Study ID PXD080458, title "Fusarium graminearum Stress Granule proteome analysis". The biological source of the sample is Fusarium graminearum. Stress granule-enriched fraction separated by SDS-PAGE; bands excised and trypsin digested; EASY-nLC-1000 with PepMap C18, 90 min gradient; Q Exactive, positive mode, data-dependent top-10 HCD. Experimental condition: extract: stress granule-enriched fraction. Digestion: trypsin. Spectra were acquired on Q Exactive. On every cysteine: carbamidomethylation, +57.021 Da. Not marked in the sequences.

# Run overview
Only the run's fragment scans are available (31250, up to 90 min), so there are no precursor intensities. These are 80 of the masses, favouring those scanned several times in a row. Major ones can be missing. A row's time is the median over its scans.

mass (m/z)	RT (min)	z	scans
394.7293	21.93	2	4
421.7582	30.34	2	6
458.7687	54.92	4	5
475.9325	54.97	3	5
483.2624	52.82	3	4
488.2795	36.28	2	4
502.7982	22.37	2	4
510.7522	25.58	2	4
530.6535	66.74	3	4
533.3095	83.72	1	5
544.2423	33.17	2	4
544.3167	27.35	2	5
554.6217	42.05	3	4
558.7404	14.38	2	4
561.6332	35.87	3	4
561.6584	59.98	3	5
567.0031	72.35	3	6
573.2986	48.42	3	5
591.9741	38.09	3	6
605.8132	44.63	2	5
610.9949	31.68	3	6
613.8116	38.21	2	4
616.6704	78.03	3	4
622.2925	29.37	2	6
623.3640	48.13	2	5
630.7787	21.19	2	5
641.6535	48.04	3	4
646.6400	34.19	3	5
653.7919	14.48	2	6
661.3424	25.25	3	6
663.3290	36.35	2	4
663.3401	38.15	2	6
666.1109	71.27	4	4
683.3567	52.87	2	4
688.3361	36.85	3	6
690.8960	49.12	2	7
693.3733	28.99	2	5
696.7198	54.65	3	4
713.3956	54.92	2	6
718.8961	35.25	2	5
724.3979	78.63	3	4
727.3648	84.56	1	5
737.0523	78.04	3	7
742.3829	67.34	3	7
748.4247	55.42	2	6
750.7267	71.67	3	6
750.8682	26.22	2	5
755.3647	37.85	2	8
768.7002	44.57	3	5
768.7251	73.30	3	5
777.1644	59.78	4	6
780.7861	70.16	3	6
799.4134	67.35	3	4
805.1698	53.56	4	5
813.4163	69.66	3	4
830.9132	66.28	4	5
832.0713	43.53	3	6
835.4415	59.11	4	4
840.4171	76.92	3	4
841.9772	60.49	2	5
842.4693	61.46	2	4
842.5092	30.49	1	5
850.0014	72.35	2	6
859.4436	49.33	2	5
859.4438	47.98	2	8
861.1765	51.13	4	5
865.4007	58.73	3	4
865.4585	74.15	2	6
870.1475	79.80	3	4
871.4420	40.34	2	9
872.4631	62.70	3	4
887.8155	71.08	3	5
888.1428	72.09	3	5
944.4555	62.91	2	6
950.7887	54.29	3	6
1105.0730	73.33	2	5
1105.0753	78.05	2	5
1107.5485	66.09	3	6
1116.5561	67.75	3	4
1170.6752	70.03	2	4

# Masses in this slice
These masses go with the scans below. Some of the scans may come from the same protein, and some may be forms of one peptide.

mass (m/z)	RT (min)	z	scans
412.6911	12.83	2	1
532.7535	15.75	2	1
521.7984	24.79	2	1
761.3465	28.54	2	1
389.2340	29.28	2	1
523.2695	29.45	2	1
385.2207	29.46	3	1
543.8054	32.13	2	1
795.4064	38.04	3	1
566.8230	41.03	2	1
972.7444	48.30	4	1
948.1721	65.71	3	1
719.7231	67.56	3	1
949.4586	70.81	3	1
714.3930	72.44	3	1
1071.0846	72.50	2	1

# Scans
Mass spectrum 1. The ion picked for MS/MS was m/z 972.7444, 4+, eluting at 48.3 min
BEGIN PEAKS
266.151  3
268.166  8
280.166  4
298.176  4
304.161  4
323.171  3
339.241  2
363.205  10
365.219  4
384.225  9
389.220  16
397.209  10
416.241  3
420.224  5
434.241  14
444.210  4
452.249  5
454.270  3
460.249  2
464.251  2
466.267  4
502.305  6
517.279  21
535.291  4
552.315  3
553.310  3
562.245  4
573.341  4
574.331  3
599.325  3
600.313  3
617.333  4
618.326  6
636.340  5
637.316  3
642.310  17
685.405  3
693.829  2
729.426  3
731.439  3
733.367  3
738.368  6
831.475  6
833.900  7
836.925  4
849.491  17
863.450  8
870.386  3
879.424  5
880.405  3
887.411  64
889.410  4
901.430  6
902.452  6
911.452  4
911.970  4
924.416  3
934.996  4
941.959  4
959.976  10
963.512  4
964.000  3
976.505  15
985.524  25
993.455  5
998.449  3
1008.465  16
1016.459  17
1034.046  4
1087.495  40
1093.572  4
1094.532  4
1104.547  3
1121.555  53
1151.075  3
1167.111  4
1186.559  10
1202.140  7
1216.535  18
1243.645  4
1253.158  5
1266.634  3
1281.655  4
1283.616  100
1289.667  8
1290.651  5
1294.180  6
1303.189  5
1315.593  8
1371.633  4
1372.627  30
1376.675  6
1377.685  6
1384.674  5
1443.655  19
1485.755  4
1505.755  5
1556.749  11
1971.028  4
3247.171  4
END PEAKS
Peptide matches:
- KPIYDDFEIPASKPAPVTPPPAATTPVAEPVEEEER | 0.99
Interpreted peaks:
y(11)+: 1283.616
y(7)+: 887.411
b(9)+: 1121.555
y(9)+: 1087.495
b(18)++: 985.524
y(8)+: 1016.459
y(11)++: 642.310
b(8)+: 1008.465
b(18)-H2O++: 976.505
internal PPPAA: 434.241
y(14)+: 1556.749
internal PPPA: 363.205
y(18)++: 959.976
internal PVAE: 397.209
y(10)+: 1186.559
internal PASK: 384.225
internal APV: 268.166
b(23)++: 1202.140
b(12)+ isotope: 1377.685
b(12)+: 1376.675
b(4)+: 502.305
y(17)-H2O++: 902.452
b(25)-H2O++: 1294.180
y(12)+: 1384.674
b(25)++: 1303.189
b(7)+: 879.424
b(5)+: 617.333
internal PVT-H2O: 280.166
y(4)+: 562.245
b(19)++: 1034.046
y(7)++: 444.210
internal PAPVT: 466.267
b(24)-H2O++: 1243.645
b(17)++: 934.996
internal PVT: 298.176
y(2)+: 304.161
internal PPPAAT: 535.291
b(15)++: 836.925
y(17)++: 911.452
internal PAPV: 365.219
y(7)-NH3+: 870.386
internal PAP: 266.151
b(5)-NH3+: 600.313
b(5)-H2O+: 599.325
internal PASKPA: 552.315
y(8)-H2O+: 998.449
b(3)+: 339.241
Another precursor seems to contribute: FLQLAGVEDAYTSSAGSTK, 2+, precursor 972.98. Ions: b(3)+ 389.220, b(5)+ 573.341, y(7)+ 637.316, b(7)+ 729.426, y(8)+ 738.368, y(9)+ 901.430, y(12)+ 1216.535, y(14)+ 1372.627, y(15)+ 1443.655

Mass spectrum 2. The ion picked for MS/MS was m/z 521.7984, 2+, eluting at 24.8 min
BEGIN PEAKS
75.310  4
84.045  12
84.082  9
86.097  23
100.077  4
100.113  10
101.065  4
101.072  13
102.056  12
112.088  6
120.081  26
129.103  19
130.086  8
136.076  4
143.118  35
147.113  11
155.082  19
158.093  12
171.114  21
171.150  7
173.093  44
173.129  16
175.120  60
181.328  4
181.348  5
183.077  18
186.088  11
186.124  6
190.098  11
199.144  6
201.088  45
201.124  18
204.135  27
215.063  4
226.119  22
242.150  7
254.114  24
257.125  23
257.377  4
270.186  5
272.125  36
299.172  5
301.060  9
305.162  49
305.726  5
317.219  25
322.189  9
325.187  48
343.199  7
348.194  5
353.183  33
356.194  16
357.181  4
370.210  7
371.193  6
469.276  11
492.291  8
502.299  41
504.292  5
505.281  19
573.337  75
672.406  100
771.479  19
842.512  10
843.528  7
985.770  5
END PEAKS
Peptide matches:
- EAAVVAGQIGK | 0.99
Interpreted peaks:
y(7)+: 672.406
y(6)+: 573.337
b(2)+: 201.088
a(2)+: 173.093
y(5)+: 502.299
b(3)+: 272.125
internal AV-CO: 143.118
b(4)-H2O+: 353.183
y(2)+: 204.135
y(3)+: 317.219
b(3)-H2O+: 254.114
internal AGQ: 257.125
imm L/I: 86.097
internal AV: 171.114
y(1)-H2O+: 129.103
y(8)+: 771.479
b(2)-H2O+: 183.077
internal VAGQ: 356.194
imm Q: 101.072
imm E-H2O: 84.045
internal GQ-CO: 158.093
a(1)+: 102.056
internal GQ: 186.088
y(1)+: 147.113
y(9)+: 842.512
imm K-NH3: 84.082
y(1)-NH3+: 130.086
internal AGQI: 370.210
internal QI: 242.150
a(4)+: 343.199
internal VV-CO: 171.150
y(2)-H2O+: 186.124
b(4)+: 371.193
internal VV: 199.144
internal GQI: 299.172

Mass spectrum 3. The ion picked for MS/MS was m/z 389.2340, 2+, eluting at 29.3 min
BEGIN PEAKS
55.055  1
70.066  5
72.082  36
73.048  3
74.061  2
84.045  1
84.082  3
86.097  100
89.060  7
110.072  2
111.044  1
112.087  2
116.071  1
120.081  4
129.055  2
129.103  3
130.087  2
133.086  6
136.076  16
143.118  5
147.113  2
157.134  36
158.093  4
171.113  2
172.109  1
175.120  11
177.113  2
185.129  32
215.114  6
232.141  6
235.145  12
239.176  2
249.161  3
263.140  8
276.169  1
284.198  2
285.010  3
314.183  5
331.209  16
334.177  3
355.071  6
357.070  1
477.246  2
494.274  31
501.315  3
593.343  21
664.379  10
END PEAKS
Peptide matches:
- LAVYVGR | 0.99
Interpreted peaks:
imm L/I: 86.097
a(2)+: 157.134
imm V: 72.082
b(2)+: 185.129
y(4)+: 494.274
y(5)+: 593.343
y(3)+: 331.209
imm Y: 136.076
internal VY-CO: 235.145
y(1)+: 175.120
y(6)+: 664.379
internal VY: 263.140
y(2)-NH3+: 215.114
y(2)+: 232.141
y(3)-NH3+: 314.183
internal AV-CO: 143.118
y(1)-NH3+: 158.093
internal AVY: 334.177
internal AV: 171.113
imm R-NH3: 112.087
b(3)+: 284.198
y(4)-NH3+: 477.246

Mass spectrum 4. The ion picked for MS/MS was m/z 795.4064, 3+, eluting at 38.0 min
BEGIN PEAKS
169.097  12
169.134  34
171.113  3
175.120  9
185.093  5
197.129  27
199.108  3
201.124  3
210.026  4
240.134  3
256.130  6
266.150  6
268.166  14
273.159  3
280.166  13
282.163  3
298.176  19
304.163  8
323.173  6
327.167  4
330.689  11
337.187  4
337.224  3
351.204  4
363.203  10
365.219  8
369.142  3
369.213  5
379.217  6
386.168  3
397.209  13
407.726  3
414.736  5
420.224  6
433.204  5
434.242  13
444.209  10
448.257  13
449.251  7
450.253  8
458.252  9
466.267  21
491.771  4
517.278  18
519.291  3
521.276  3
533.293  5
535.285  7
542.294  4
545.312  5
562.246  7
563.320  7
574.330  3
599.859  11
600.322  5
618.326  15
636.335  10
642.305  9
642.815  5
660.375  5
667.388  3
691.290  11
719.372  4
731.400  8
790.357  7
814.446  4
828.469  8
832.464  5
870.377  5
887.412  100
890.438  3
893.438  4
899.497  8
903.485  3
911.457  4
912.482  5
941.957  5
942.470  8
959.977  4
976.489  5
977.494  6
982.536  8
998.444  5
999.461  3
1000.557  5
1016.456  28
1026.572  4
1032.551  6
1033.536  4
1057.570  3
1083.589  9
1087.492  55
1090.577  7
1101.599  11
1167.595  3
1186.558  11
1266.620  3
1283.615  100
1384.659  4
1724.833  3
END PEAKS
Compared with scan 1, this peptide measures about 1503.75 Da lighter. The peaks in common include scan 1's y(8)+, y(9)+, y(10)+, y(11)+, y(11)++, y(12)+, y(17)++ and y(18)++.
Peptide matches:
- PAPVTPPPAATTPVAEPVEEEER | 0.99
Interpreted peaks:
y(11)+: 1283.615
y(7)+: 887.412
y(9)+: 1087.492
internal PV-CO: 169.134
y(8)+: 1016.456
internal PV: 197.129
b(5)+: 466.267
internal PVT: 298.176
internal APV: 268.166
internal PPPAA: 434.242
internal PVAE: 397.209
b(5)-H2O+: 448.257
internal PVT-H2O: 280.166
b(2)+: 169.097
b(12)+: 1101.599
y(5)+: 691.290
y(10)+: 1186.558
internal PPPA: 363.203
y(7)++: 444.209
y(11)++: 642.305
b(12)-H2O+: 1083.589
y(1)+: 175.120
b(10)+: 899.497
b(9)+: 828.469
y(2)+: 304.163
b(11)-H2O+: 982.536
b(4)+: 365.219
y(4)+: 562.246
b(6)+: 563.320
y(6)+: 790.357
internal PPPAAT: 535.285
b(3)+: 266.150
b(7)+: 660.375
b(6)-H2O+: 545.312
internal APVT: 369.213
y(3)+: 433.204
y(7)-NH3+: 870.377
b(11)+: 1000.557
y(8)-H2O+: 998.444
y(17)++: 911.457
y(18)++: 959.977
internal PPAA: 337.187
y(12)+: 1384.659
internal TP: 199.108
internal VT: 201.124
internal VA: 171.113
a(4)+: 337.224
internal PAA: 240.134
y(16)+: 1724.833

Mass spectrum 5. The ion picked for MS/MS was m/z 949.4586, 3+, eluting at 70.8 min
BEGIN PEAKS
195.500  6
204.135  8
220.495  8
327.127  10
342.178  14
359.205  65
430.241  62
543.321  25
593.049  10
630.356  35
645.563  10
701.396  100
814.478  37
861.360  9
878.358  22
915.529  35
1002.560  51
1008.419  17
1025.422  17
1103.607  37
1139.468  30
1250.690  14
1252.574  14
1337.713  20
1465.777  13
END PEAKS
Peptide matches:
- INETM[Oxidation]DSAFNLEQSFTSTIASLAPSR | 0.99
Interpreted peaks:
y(7)+: 701.396
y(3)+: 359.205
y(4)+: 430.241
y(10)+: 1002.560
y(8)+: 814.478
y(11)+: 1103.607
y(9)+: 915.529
y(6)+: 630.356
b(10)+: 1139.468
y(5)+: 543.321
b(8)+: 878.358
y(13)+: 1337.713
b(9)+: 1025.422
y(3)-NH3+: 342.178
y(12)+: 1250.690
y(14)+: 1465.777

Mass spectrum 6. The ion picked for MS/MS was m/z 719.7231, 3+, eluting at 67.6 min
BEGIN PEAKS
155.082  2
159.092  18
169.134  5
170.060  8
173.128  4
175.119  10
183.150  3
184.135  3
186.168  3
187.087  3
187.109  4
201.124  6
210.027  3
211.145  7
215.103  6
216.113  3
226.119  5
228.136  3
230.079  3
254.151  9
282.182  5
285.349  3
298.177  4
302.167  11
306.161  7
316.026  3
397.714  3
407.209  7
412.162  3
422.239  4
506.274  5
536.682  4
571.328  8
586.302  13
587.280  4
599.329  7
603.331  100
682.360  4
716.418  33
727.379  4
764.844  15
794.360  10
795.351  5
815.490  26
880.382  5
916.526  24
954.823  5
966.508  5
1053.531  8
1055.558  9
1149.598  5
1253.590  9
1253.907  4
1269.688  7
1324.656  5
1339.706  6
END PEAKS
Peptide matches:
- ASLPLAM[Oxidation]GIGAGWTVIPVTMR | 0.90
Interpreted peaks:
y(5)+: 603.331
y(6)+: 716.418
y(7)+: 815.490
y(8)+: 916.526
imm W: 159.092
y(5)-NH3+: 586.302
y(5)++: 302.167
y(1)+: 175.119
b(3)-H2O+: 254.151
b(12)+: 1055.558
internal LP: 211.145
y(2)+: 306.161
y(12)-H2O+: 1269.688
y(3)+: 407.209
internal SL: 201.124
b(14)-H2O+: 1324.656
internal PLA: 282.182
y(4)+: 506.274
internal SL-CO: 173.128
b(7)-H2O+: 682.360
internal SLP: 298.177
internal LP-CO: 183.150
internal GIG: 228.136

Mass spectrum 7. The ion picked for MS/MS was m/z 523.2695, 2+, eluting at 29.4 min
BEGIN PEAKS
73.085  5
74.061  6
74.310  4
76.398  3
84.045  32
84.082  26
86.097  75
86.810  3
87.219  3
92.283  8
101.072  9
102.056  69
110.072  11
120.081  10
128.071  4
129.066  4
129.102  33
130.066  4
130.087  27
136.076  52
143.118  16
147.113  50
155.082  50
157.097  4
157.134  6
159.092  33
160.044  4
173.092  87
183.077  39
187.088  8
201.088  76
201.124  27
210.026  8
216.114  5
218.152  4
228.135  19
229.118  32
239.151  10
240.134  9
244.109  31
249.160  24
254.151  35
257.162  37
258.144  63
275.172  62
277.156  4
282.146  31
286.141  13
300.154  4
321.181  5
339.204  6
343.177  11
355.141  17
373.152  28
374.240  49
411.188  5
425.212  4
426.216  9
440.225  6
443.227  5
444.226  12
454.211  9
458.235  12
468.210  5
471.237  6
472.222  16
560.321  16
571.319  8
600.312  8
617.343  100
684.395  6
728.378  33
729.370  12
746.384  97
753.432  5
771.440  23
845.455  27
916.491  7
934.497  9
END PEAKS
Peptide matches:
- EAVEGWVQK | 0.99
Interpreted peaks:
y(5)+: 617.343
y(6)+: 746.384
a(2)+: 173.092
b(2)+: 201.088
a(1)+: 102.056
y(2)-NH3+: 258.144
y(2)+: 275.172
y(1)+: 147.113
y(3)+: 374.240
b(2)-H2O+: 183.077
y(2)-H2O+: 257.162
imm W: 159.092
y(1)-H2O+: 129.102
y(6)-H2O+: 728.378
imm E-H2O: 84.045
internal VE: 229.118
b(3)-H2O+: 282.146
internal GW: 244.109
internal EGW: 373.152
y(1)-NH3+: 130.087
y(7)+: 845.455
internal VE-CO: 201.124
imm K-NH3: 84.082
internal VQ: 228.135
internal EGW-H2O: 355.141
y(4)+: 560.321
internal VEGW: 472.222
internal VEG: 286.141
internal GWV: 343.177
imm Q: 101.072
y(5)-NH3+: 600.312
y(8)+: 916.491
internal GWVQ: 471.237
b(4)-H2O+: 411.188
internal GW-CO: 216.114
b(5)-H2O+: 468.210
b(3)+: 300.154

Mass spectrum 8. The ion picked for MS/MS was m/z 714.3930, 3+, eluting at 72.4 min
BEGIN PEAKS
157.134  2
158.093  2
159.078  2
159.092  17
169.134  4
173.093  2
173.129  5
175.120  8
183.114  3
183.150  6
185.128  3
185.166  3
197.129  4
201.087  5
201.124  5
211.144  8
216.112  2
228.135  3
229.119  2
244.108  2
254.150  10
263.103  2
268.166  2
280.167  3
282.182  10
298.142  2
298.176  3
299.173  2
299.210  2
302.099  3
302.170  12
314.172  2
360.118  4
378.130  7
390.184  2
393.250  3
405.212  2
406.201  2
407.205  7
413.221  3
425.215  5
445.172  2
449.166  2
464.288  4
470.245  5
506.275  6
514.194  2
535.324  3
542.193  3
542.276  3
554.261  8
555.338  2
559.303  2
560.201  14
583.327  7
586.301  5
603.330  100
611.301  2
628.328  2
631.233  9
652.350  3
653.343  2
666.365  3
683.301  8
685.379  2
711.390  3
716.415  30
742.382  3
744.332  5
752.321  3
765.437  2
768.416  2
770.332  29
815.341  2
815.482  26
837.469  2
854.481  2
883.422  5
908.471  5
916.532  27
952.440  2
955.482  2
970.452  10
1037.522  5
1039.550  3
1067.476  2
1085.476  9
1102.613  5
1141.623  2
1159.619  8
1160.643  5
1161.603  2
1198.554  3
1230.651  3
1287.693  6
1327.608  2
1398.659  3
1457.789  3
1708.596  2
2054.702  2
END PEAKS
Compared with scan 6, the neutral mass is about 15.99 Da lighter. Recurring here: that scan's y(1)+, y(3)+, y(4)+, y(5)+, y(5)++, y(6)+, y(7)+ and y(8)+. Shifted by that mass: that scan's b(12)+ to 1039.550.
Peptide matches:
- ASLPLAMGIGAGWTVIPVTMR | 0.99
Interpreted peaks:
y(5)+: 603.330
y(6)+: 716.415
y(8)+: 916.532
y(7)+: 815.482
imm W: 159.092
y(5)++: 302.170
b(3)-H2O+: 254.150
internal PLA: 282.182
y(10)+: 1159.619
y(1)+: 175.120
internal LP: 211.144
y(3)+: 407.205
internal PLAMGI: 583.327
y(12)+: 1287.693
internal LP-CO: 183.150
y(4)+: 506.275
internal PLAMG: 470.245
y(5)-NH3+: 586.301
internal SL: 201.124
internal SL-CO: 173.129
y(9)+: 1102.613
b(5)-H2O+: 464.288
internal PV-CO: 169.134
internal PV: 197.129
b(6)-H2O+: 535.324
internal SLP: 298.176
y(11)+: 1230.651
internal LA: 185.128
b(12)+: 1039.550
b(7)-H2O+: 666.365
internal PLAM: 413.221
internal SL-H2O: 183.114
internal SLP-H2O: 280.167
y(14)+: 1457.789
internal GIG: 228.135
y(3)-NH3+: 390.184
y(10)-H2O+: 1141.623
b(2)+: 159.078
internal GW: 244.108
b(9)+: 854.481
y(1)-NH3+: 158.093
internal GW-CO: 216.112
internal GIGA: 299.173
internal LA-CO: 157.134

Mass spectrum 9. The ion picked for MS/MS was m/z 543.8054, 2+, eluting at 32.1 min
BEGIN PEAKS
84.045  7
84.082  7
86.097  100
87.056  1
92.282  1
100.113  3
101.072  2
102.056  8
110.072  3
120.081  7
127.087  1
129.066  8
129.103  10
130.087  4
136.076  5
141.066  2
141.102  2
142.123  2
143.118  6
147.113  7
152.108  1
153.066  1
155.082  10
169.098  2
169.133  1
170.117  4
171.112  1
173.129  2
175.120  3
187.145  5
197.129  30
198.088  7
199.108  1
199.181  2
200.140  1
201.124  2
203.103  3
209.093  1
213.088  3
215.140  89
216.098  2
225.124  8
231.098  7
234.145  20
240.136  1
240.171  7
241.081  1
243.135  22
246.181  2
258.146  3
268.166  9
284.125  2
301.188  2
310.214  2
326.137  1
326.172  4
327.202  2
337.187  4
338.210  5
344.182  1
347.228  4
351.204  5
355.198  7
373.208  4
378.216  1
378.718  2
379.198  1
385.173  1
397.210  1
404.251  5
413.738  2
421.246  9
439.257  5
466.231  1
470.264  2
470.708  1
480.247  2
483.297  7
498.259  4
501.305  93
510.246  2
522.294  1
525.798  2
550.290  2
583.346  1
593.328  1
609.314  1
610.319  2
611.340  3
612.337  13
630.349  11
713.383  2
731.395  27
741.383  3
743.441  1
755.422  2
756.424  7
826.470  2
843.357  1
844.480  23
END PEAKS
Peptide matches:
- EILTEPGISK | 0.99
Interpreted peaks:
imm L/I: 86.097
y(5)+: 501.305
a(2)+: 215.140
y(7)+: 731.395
y(8)+: 844.480
b(2)+: 243.135
y(2)+: 234.145
y(6)-H2O+: 612.337
y(6)+: 630.349
y(1)-H2O+: 129.103
internal PG: 155.082
internal PGI: 268.166
b(2)-H2O+: 225.124
a(1)+: 102.056
internal TE: 231.098
y(5)-H2O+: 483.297
imm E-H2O: 84.045
internal PGIS: 355.198
imm K-NH3: 84.082
y(1)+: 147.113
internal GI-CO: 143.118
b(4)-H2O+: 439.257
y(4)+: 404.251
b(3)-H2O+: 338.210
y(3)+: 347.228
y(1)-NH3+: 130.087
internal LTE-H2O: 326.172
internal TE-CO: 203.103
internal TE-H2O: 213.088
internal GIS: 258.146
internal EPG: 284.125
y(8)-H2O+: 826.470
y(8)-H2O++: 413.738
internal IS: 201.124
internal IS-CO: 173.129
y(7)-H2O+: 713.383
internal EPGI: 397.210
internal LTE: 344.182
internal PG-CO: 127.087
internal TEPG: 385.173
internal GI: 171.112
internal GIS-H2O: 240.136

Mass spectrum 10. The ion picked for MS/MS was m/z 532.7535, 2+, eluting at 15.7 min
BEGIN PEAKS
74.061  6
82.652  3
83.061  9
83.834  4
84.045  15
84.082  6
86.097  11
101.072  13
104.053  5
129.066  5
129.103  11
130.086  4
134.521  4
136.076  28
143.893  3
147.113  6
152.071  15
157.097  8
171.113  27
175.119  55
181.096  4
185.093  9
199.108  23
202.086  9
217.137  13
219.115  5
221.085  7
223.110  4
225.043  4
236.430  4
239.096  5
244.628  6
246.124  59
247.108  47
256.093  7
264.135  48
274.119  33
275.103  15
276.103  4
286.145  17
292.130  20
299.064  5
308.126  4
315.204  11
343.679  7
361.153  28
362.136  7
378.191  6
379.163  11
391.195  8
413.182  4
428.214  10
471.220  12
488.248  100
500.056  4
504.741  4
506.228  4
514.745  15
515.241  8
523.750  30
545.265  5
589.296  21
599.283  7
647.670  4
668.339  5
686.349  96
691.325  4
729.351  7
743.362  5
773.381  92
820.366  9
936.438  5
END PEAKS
Peptide matches:
- QYSPTPTDR | 0.99
Interpreted peaks:
y(4)+: 488.248
y(6)+: 686.349
y(7)+: 773.381
y(1)+: 175.119
a(2)+: 264.135
b(2)-H2O+: 274.119
prec-H2O++: 523.750
b(3)-H2O+: 361.153
imm Y: 136.076
internal PT-CO: 171.113
internal PT: 199.108
y(5)+: 589.296
b(2)+: 292.130
y(5)-H2O++: 286.145
b(2)-NH3+: 275.103
imm Q-NH3: 84.045
a(1)+: 101.072
y(4)-NH3+: 471.220
b(3)+: 379.163
internal SP: 185.093
y(3)+: 391.195
internal SP-CO: 157.097
y(6)++: 343.679
b(3)-NH3+: 362.136
y(7)-H2O++: 378.191
imm T: 74.061
y(4)++: 244.628
y(8)+: 936.438
y(6)-H2O+: 668.339
internal PT-H2O: 181.096

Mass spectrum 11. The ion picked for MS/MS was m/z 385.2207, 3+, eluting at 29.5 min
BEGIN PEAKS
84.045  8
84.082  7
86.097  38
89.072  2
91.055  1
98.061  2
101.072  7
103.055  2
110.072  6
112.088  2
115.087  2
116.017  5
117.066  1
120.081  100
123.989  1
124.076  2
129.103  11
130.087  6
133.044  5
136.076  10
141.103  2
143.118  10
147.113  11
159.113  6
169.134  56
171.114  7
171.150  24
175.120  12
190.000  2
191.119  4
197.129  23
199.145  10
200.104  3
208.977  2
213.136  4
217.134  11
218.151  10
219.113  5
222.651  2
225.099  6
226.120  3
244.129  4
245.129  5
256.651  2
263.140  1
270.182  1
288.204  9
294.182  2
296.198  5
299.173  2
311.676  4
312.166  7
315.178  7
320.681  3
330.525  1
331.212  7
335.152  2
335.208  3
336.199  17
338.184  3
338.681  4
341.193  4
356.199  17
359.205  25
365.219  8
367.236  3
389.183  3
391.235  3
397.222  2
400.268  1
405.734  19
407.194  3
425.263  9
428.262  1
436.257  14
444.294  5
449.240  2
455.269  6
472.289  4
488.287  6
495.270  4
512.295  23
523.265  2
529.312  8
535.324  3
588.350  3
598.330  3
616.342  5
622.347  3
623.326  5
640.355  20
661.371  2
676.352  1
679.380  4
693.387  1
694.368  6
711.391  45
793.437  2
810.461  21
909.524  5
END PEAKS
Peptide matches:
- FPVVAQSHIR | 0.99
Interpreted peaks:
imm F: 120.081
internal PV-CO: 169.134
y(6)+: 711.391
imm L/I: 86.097
internal VV-CO: 171.150
y(4)+: 512.295
internal PV: 197.129
y(7)+: 810.461
y(5)+: 640.355
y(7)++: 405.734
y(6)++: 356.199
y(9)+++: 336.199
y(1)+: 175.120
a(2)+: 217.134
internal VA-CO: 143.118
internal VV: 199.145
y(2)+: 288.204
y(3)+: 425.263
imm Q-NH3: 84.045
internal VA: 171.114
imm Q: 101.072
y(5)-NH3++: 312.166
imm H: 110.072
y(6)-NH3+: 694.368
y(8)++: 455.269
internal SH: 225.099
y(5)-NH3+: 623.326
internal PVV: 296.198
b(2)+: 245.129
y(8)+: 909.524
y(3)++: 213.136
y(4)-NH3+: 495.270
y(5)-H2O++: 311.676
y(5)-H2O+: 622.347
internal AQ: 200.104
internal SHI: 338.184
internal PVVA: 367.236
y(5)++: 320.681
y(4)++: 256.651
imm R-NH3: 112.088
y(7)-NH3+: 793.437
y(7)-NH3++: 397.222
internal VAQ: 299.173
internal VVA: 270.182
y(6)-H2O+: 693.387

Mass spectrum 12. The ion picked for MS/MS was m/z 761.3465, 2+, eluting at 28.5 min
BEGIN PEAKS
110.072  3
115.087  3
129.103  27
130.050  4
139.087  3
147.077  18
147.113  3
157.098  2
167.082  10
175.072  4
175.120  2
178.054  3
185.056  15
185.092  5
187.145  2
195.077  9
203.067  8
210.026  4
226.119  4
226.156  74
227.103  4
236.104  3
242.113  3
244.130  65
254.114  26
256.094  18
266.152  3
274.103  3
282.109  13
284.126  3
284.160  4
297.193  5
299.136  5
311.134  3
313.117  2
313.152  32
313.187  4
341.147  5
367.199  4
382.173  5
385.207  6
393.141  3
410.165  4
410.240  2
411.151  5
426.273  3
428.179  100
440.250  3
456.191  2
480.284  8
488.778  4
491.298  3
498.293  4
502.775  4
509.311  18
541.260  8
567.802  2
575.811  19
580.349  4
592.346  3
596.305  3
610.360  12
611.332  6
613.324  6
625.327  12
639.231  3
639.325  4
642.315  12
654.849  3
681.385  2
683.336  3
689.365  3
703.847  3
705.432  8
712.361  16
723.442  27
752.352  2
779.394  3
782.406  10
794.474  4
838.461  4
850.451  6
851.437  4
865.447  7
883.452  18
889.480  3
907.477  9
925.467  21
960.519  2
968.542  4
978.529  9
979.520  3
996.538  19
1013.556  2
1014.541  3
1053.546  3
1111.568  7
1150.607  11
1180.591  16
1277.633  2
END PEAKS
Peptide matches: none found

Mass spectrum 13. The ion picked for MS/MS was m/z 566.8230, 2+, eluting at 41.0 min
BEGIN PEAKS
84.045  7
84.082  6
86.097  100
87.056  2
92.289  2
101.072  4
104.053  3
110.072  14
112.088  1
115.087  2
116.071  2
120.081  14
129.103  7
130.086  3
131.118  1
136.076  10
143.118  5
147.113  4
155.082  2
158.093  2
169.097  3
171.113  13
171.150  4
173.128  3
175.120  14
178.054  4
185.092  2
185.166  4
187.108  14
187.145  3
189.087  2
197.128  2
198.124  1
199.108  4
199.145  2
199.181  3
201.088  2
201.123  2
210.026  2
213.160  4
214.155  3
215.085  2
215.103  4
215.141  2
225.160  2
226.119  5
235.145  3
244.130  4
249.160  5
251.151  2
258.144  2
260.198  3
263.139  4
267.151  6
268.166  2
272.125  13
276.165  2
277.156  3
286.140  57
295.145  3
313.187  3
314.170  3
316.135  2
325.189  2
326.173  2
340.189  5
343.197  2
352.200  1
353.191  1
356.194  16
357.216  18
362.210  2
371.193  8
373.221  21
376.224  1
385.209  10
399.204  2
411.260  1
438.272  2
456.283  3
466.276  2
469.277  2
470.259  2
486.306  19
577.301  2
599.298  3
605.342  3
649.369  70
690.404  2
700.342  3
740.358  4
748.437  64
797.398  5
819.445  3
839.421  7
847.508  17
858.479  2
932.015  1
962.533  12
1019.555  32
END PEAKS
Peptide matches:
- IGDVVYLPTR | 0.99
Interpreted peaks:
imm L/I: 86.097
y(5)+: 649.369
y(6)+: 748.437
b(3)+: 286.140
y(9)+: 1019.555
y(3)+: 373.221
y(4)+: 486.306
a(4)+: 357.216
y(7)+: 847.508
y(3)-NH3+: 356.194
internal DV-CO: 187.108
y(1)+: 175.120
b(2)+: 171.113
internal GDV: 272.125
y(8)+: 962.533
imm Y: 136.076
b(4)+: 385.209
internal GDVV: 371.193
internal YL-CO: 249.160
a(2)+: 143.118
internal DV: 215.103
internal VY: 263.139
internal VV-CO: 171.150
internal PT: 199.108
internal YL: 277.156
internal DVV: 314.170
internal VY-CO: 235.145
internal VVY: 362.210
internal VV: 199.145
y(5)++: 325.189
y(1)-NH3+: 158.093
y(2)+: 276.165
y(4)-NH3+: 469.277
a(3)+: 258.144
internal VYL: 376.224
imm R-NH3: 112.088

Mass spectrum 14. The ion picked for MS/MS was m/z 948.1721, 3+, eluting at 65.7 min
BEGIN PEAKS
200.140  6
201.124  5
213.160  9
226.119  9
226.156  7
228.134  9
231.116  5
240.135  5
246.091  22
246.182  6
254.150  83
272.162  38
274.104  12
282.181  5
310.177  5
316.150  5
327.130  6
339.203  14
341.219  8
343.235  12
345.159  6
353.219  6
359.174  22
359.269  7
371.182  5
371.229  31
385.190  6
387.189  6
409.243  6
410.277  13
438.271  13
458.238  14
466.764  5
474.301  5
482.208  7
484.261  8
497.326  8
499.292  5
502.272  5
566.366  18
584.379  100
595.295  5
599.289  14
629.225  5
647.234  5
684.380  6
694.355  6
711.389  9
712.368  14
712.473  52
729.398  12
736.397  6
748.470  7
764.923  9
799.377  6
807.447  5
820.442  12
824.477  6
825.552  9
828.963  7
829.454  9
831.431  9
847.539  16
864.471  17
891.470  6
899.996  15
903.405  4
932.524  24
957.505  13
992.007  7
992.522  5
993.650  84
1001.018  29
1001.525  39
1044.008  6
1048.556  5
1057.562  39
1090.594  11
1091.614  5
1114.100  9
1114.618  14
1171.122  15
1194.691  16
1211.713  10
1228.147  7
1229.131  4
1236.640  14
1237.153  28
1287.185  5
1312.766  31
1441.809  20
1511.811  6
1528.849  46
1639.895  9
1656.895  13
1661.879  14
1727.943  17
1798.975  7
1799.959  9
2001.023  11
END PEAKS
Peptide matches: no confident match

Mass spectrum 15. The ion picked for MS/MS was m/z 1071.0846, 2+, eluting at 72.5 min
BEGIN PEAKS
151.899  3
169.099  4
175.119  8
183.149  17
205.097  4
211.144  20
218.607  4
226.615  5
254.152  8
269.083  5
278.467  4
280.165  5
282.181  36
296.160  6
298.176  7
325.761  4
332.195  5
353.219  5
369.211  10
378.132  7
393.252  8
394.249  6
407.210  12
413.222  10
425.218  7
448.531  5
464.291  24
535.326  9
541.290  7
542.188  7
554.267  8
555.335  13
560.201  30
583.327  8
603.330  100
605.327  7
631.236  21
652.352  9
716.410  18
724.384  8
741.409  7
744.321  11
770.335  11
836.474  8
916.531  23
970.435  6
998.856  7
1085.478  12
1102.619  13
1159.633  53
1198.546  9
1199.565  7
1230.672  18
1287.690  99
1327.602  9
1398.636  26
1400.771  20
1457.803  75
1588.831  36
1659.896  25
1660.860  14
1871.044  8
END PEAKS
The same neutral mass as scan 8, in a different charge state and at about the same time. Shared peaks include scan 8's y(5)+, y(6)+, y(8)+, y(9)+, y(10)+, y(11)+, y(12)+ and y(14)+.
Peptide matches:
- ASLPLAMGIGAGWTVIPVTMR | 0.99
Interpreted peaks:
y(5)+: 603.330
y(12)+: 1287.690
y(14)+: 1457.803
y(10)+: 1159.633
y(15)+: 1588.831
internal PLA: 282.181
y(16)+: 1659.896
b(5)-H2O+: 464.291
y(8)+: 916.531
internal LP: 211.144
y(13)+: 1400.771
y(11)+: 1230.672
y(6)+: 716.410
internal LP-CO: 183.149
y(9)+: 1102.619
y(3)+: 407.210
internal PLAM: 413.222
b(4)+: 369.211
b(6)-H2O+: 535.326
y(1)+: 175.119
internal PLAMGI: 583.327
b(3)-H2O+: 254.152
b(9)-H2O+: 836.474
internal SLP: 298.176
b(8)+: 741.409
internal SLP-H2O: 280.165

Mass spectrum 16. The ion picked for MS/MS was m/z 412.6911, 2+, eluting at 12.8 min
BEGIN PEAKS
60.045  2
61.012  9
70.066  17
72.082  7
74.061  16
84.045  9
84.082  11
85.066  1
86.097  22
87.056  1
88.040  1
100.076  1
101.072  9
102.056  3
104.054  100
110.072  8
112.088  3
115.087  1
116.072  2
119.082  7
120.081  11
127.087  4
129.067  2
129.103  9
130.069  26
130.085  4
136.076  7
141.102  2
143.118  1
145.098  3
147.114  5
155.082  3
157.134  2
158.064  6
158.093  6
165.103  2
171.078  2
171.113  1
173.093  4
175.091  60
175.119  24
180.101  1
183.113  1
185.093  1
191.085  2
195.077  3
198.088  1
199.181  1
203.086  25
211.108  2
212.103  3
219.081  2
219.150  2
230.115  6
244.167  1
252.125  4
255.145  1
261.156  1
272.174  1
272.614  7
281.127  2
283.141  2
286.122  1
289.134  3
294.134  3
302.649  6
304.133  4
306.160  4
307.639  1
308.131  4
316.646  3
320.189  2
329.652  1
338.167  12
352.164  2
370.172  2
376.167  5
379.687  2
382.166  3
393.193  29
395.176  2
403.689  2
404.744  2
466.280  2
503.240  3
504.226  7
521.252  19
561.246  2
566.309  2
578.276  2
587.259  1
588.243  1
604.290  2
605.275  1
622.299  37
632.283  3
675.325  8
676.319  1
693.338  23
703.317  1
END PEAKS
Peptide matches:
- MATQSMR | 0.99
Interpreted peaks:
imm M: 104.054
a(2)+: 175.091
y(5)+: 622.299
y(3)+: 393.193
b(2)+: 203.086
y(1)+: 175.119
y(6)+: 693.338
y(4)+: 521.252
imm T: 74.061
y(6)-H2O++: 338.167
imm Q: 101.072
imm Q-NH3: 84.045
y(6)-H2O+: 675.325
y(4)-NH3+: 504.226
y(1)-NH3+: 158.093
y(5)-H2O++: 302.649
internal TQ: 230.115
y(3)-NH3+: 376.167
b(3)+: 304.133
internal AT: 173.093
y(4)-H2O++: 252.125
y(2)+: 306.160
internal AT-H2O: 155.082
internal AT-CO: 145.098
imm R-NH3: 112.088
y(4)-H2O+: 503.240
y(2)-NH3+: 289.134
internal TQ-H2O: 212.103
prec-H2O++: 403.689
internal SM: 219.081
imm S: 60.045
y(5)-H2O+: 604.290
internal SM-CO: 191.085
y(5)-NH3+: 605.275
b(3)-H2O+: 286.122

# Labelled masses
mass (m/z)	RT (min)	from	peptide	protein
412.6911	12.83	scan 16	MATQSMR	Pyrroline-5-carboxylate reductase (A0A2H3HTV4)
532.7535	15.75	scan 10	QYSPTPTDR	MICOS complex subunit (A0A2H3FHW5)
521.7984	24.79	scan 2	EAAVVAGQIGK	Pyrroline-5-carboxylate reductase (A0A2H3HTV4)
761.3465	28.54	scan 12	unknown	-
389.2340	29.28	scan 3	LAVYVGR	MICOS complex subunit (A0A2H3FHW5)
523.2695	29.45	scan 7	EAVEGWVQK	MICOS complex subunit (A0A2H3FHW5)
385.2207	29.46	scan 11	FPVVAQSHIR	MICOS complex subunit (A0A2H3FHW5)
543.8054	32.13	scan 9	EILTEPGISK	Pyrroline-5-carboxylate reductase (A0A2H3HTV4)
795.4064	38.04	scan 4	PAPVTPPPAATTPVAEPVEEEER	MICOS complex subunit (A0A2H3FHW5)
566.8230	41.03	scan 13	IGDVVYLPTR	Pyrroline-5-carboxylate reductase (A0A2H3HTV4)
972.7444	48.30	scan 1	KPIYDDFEIPASKPAPVTPPPAATTPVAEPVEEEER	MICOS complex subunit (A0A2H3FHW5)
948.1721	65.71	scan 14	unknown	-
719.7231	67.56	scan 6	ASLPLAM[Oxidation]GIGAGWTVIPVTMR	MICOS complex subunit (A0A2H3FHW5)
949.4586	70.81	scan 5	INETM[Oxidation]DSAFNLEQSFTSTIASLAPSR	MICOS complex subunit (A0A2H3FHW5)
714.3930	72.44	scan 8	ASLPLAMGIGAGWTVIPVTMR	MICOS complex subunit (A0A2H3FHW5)
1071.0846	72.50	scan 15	ASLPLAMGIGAGWTVIPVTMR	MICOS complex subunit (A0A2H3FHW5)

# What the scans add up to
- Scans 1, 3, 4, 5, 6, 7, 8, 10, 11 and 15: 8 peptides of MICOS complex subunit (FUG_LOCUS477319, A0A2H3FHW5, Gibberella zeae). These scans cover residues 41-92, 108-133, 166-186, 199-208 and 240-248 of its 250 residues.
- Scans 2, 9, 13 and 16: 4 peptides of Pyrroline-5-carboxylate reductase (FUG_LOCUS122111, A0A2H3HTV4, Gibberella zeae). These scans cover residues 120-129, 209-218, 258-264 and 312-322 of its 335 residues.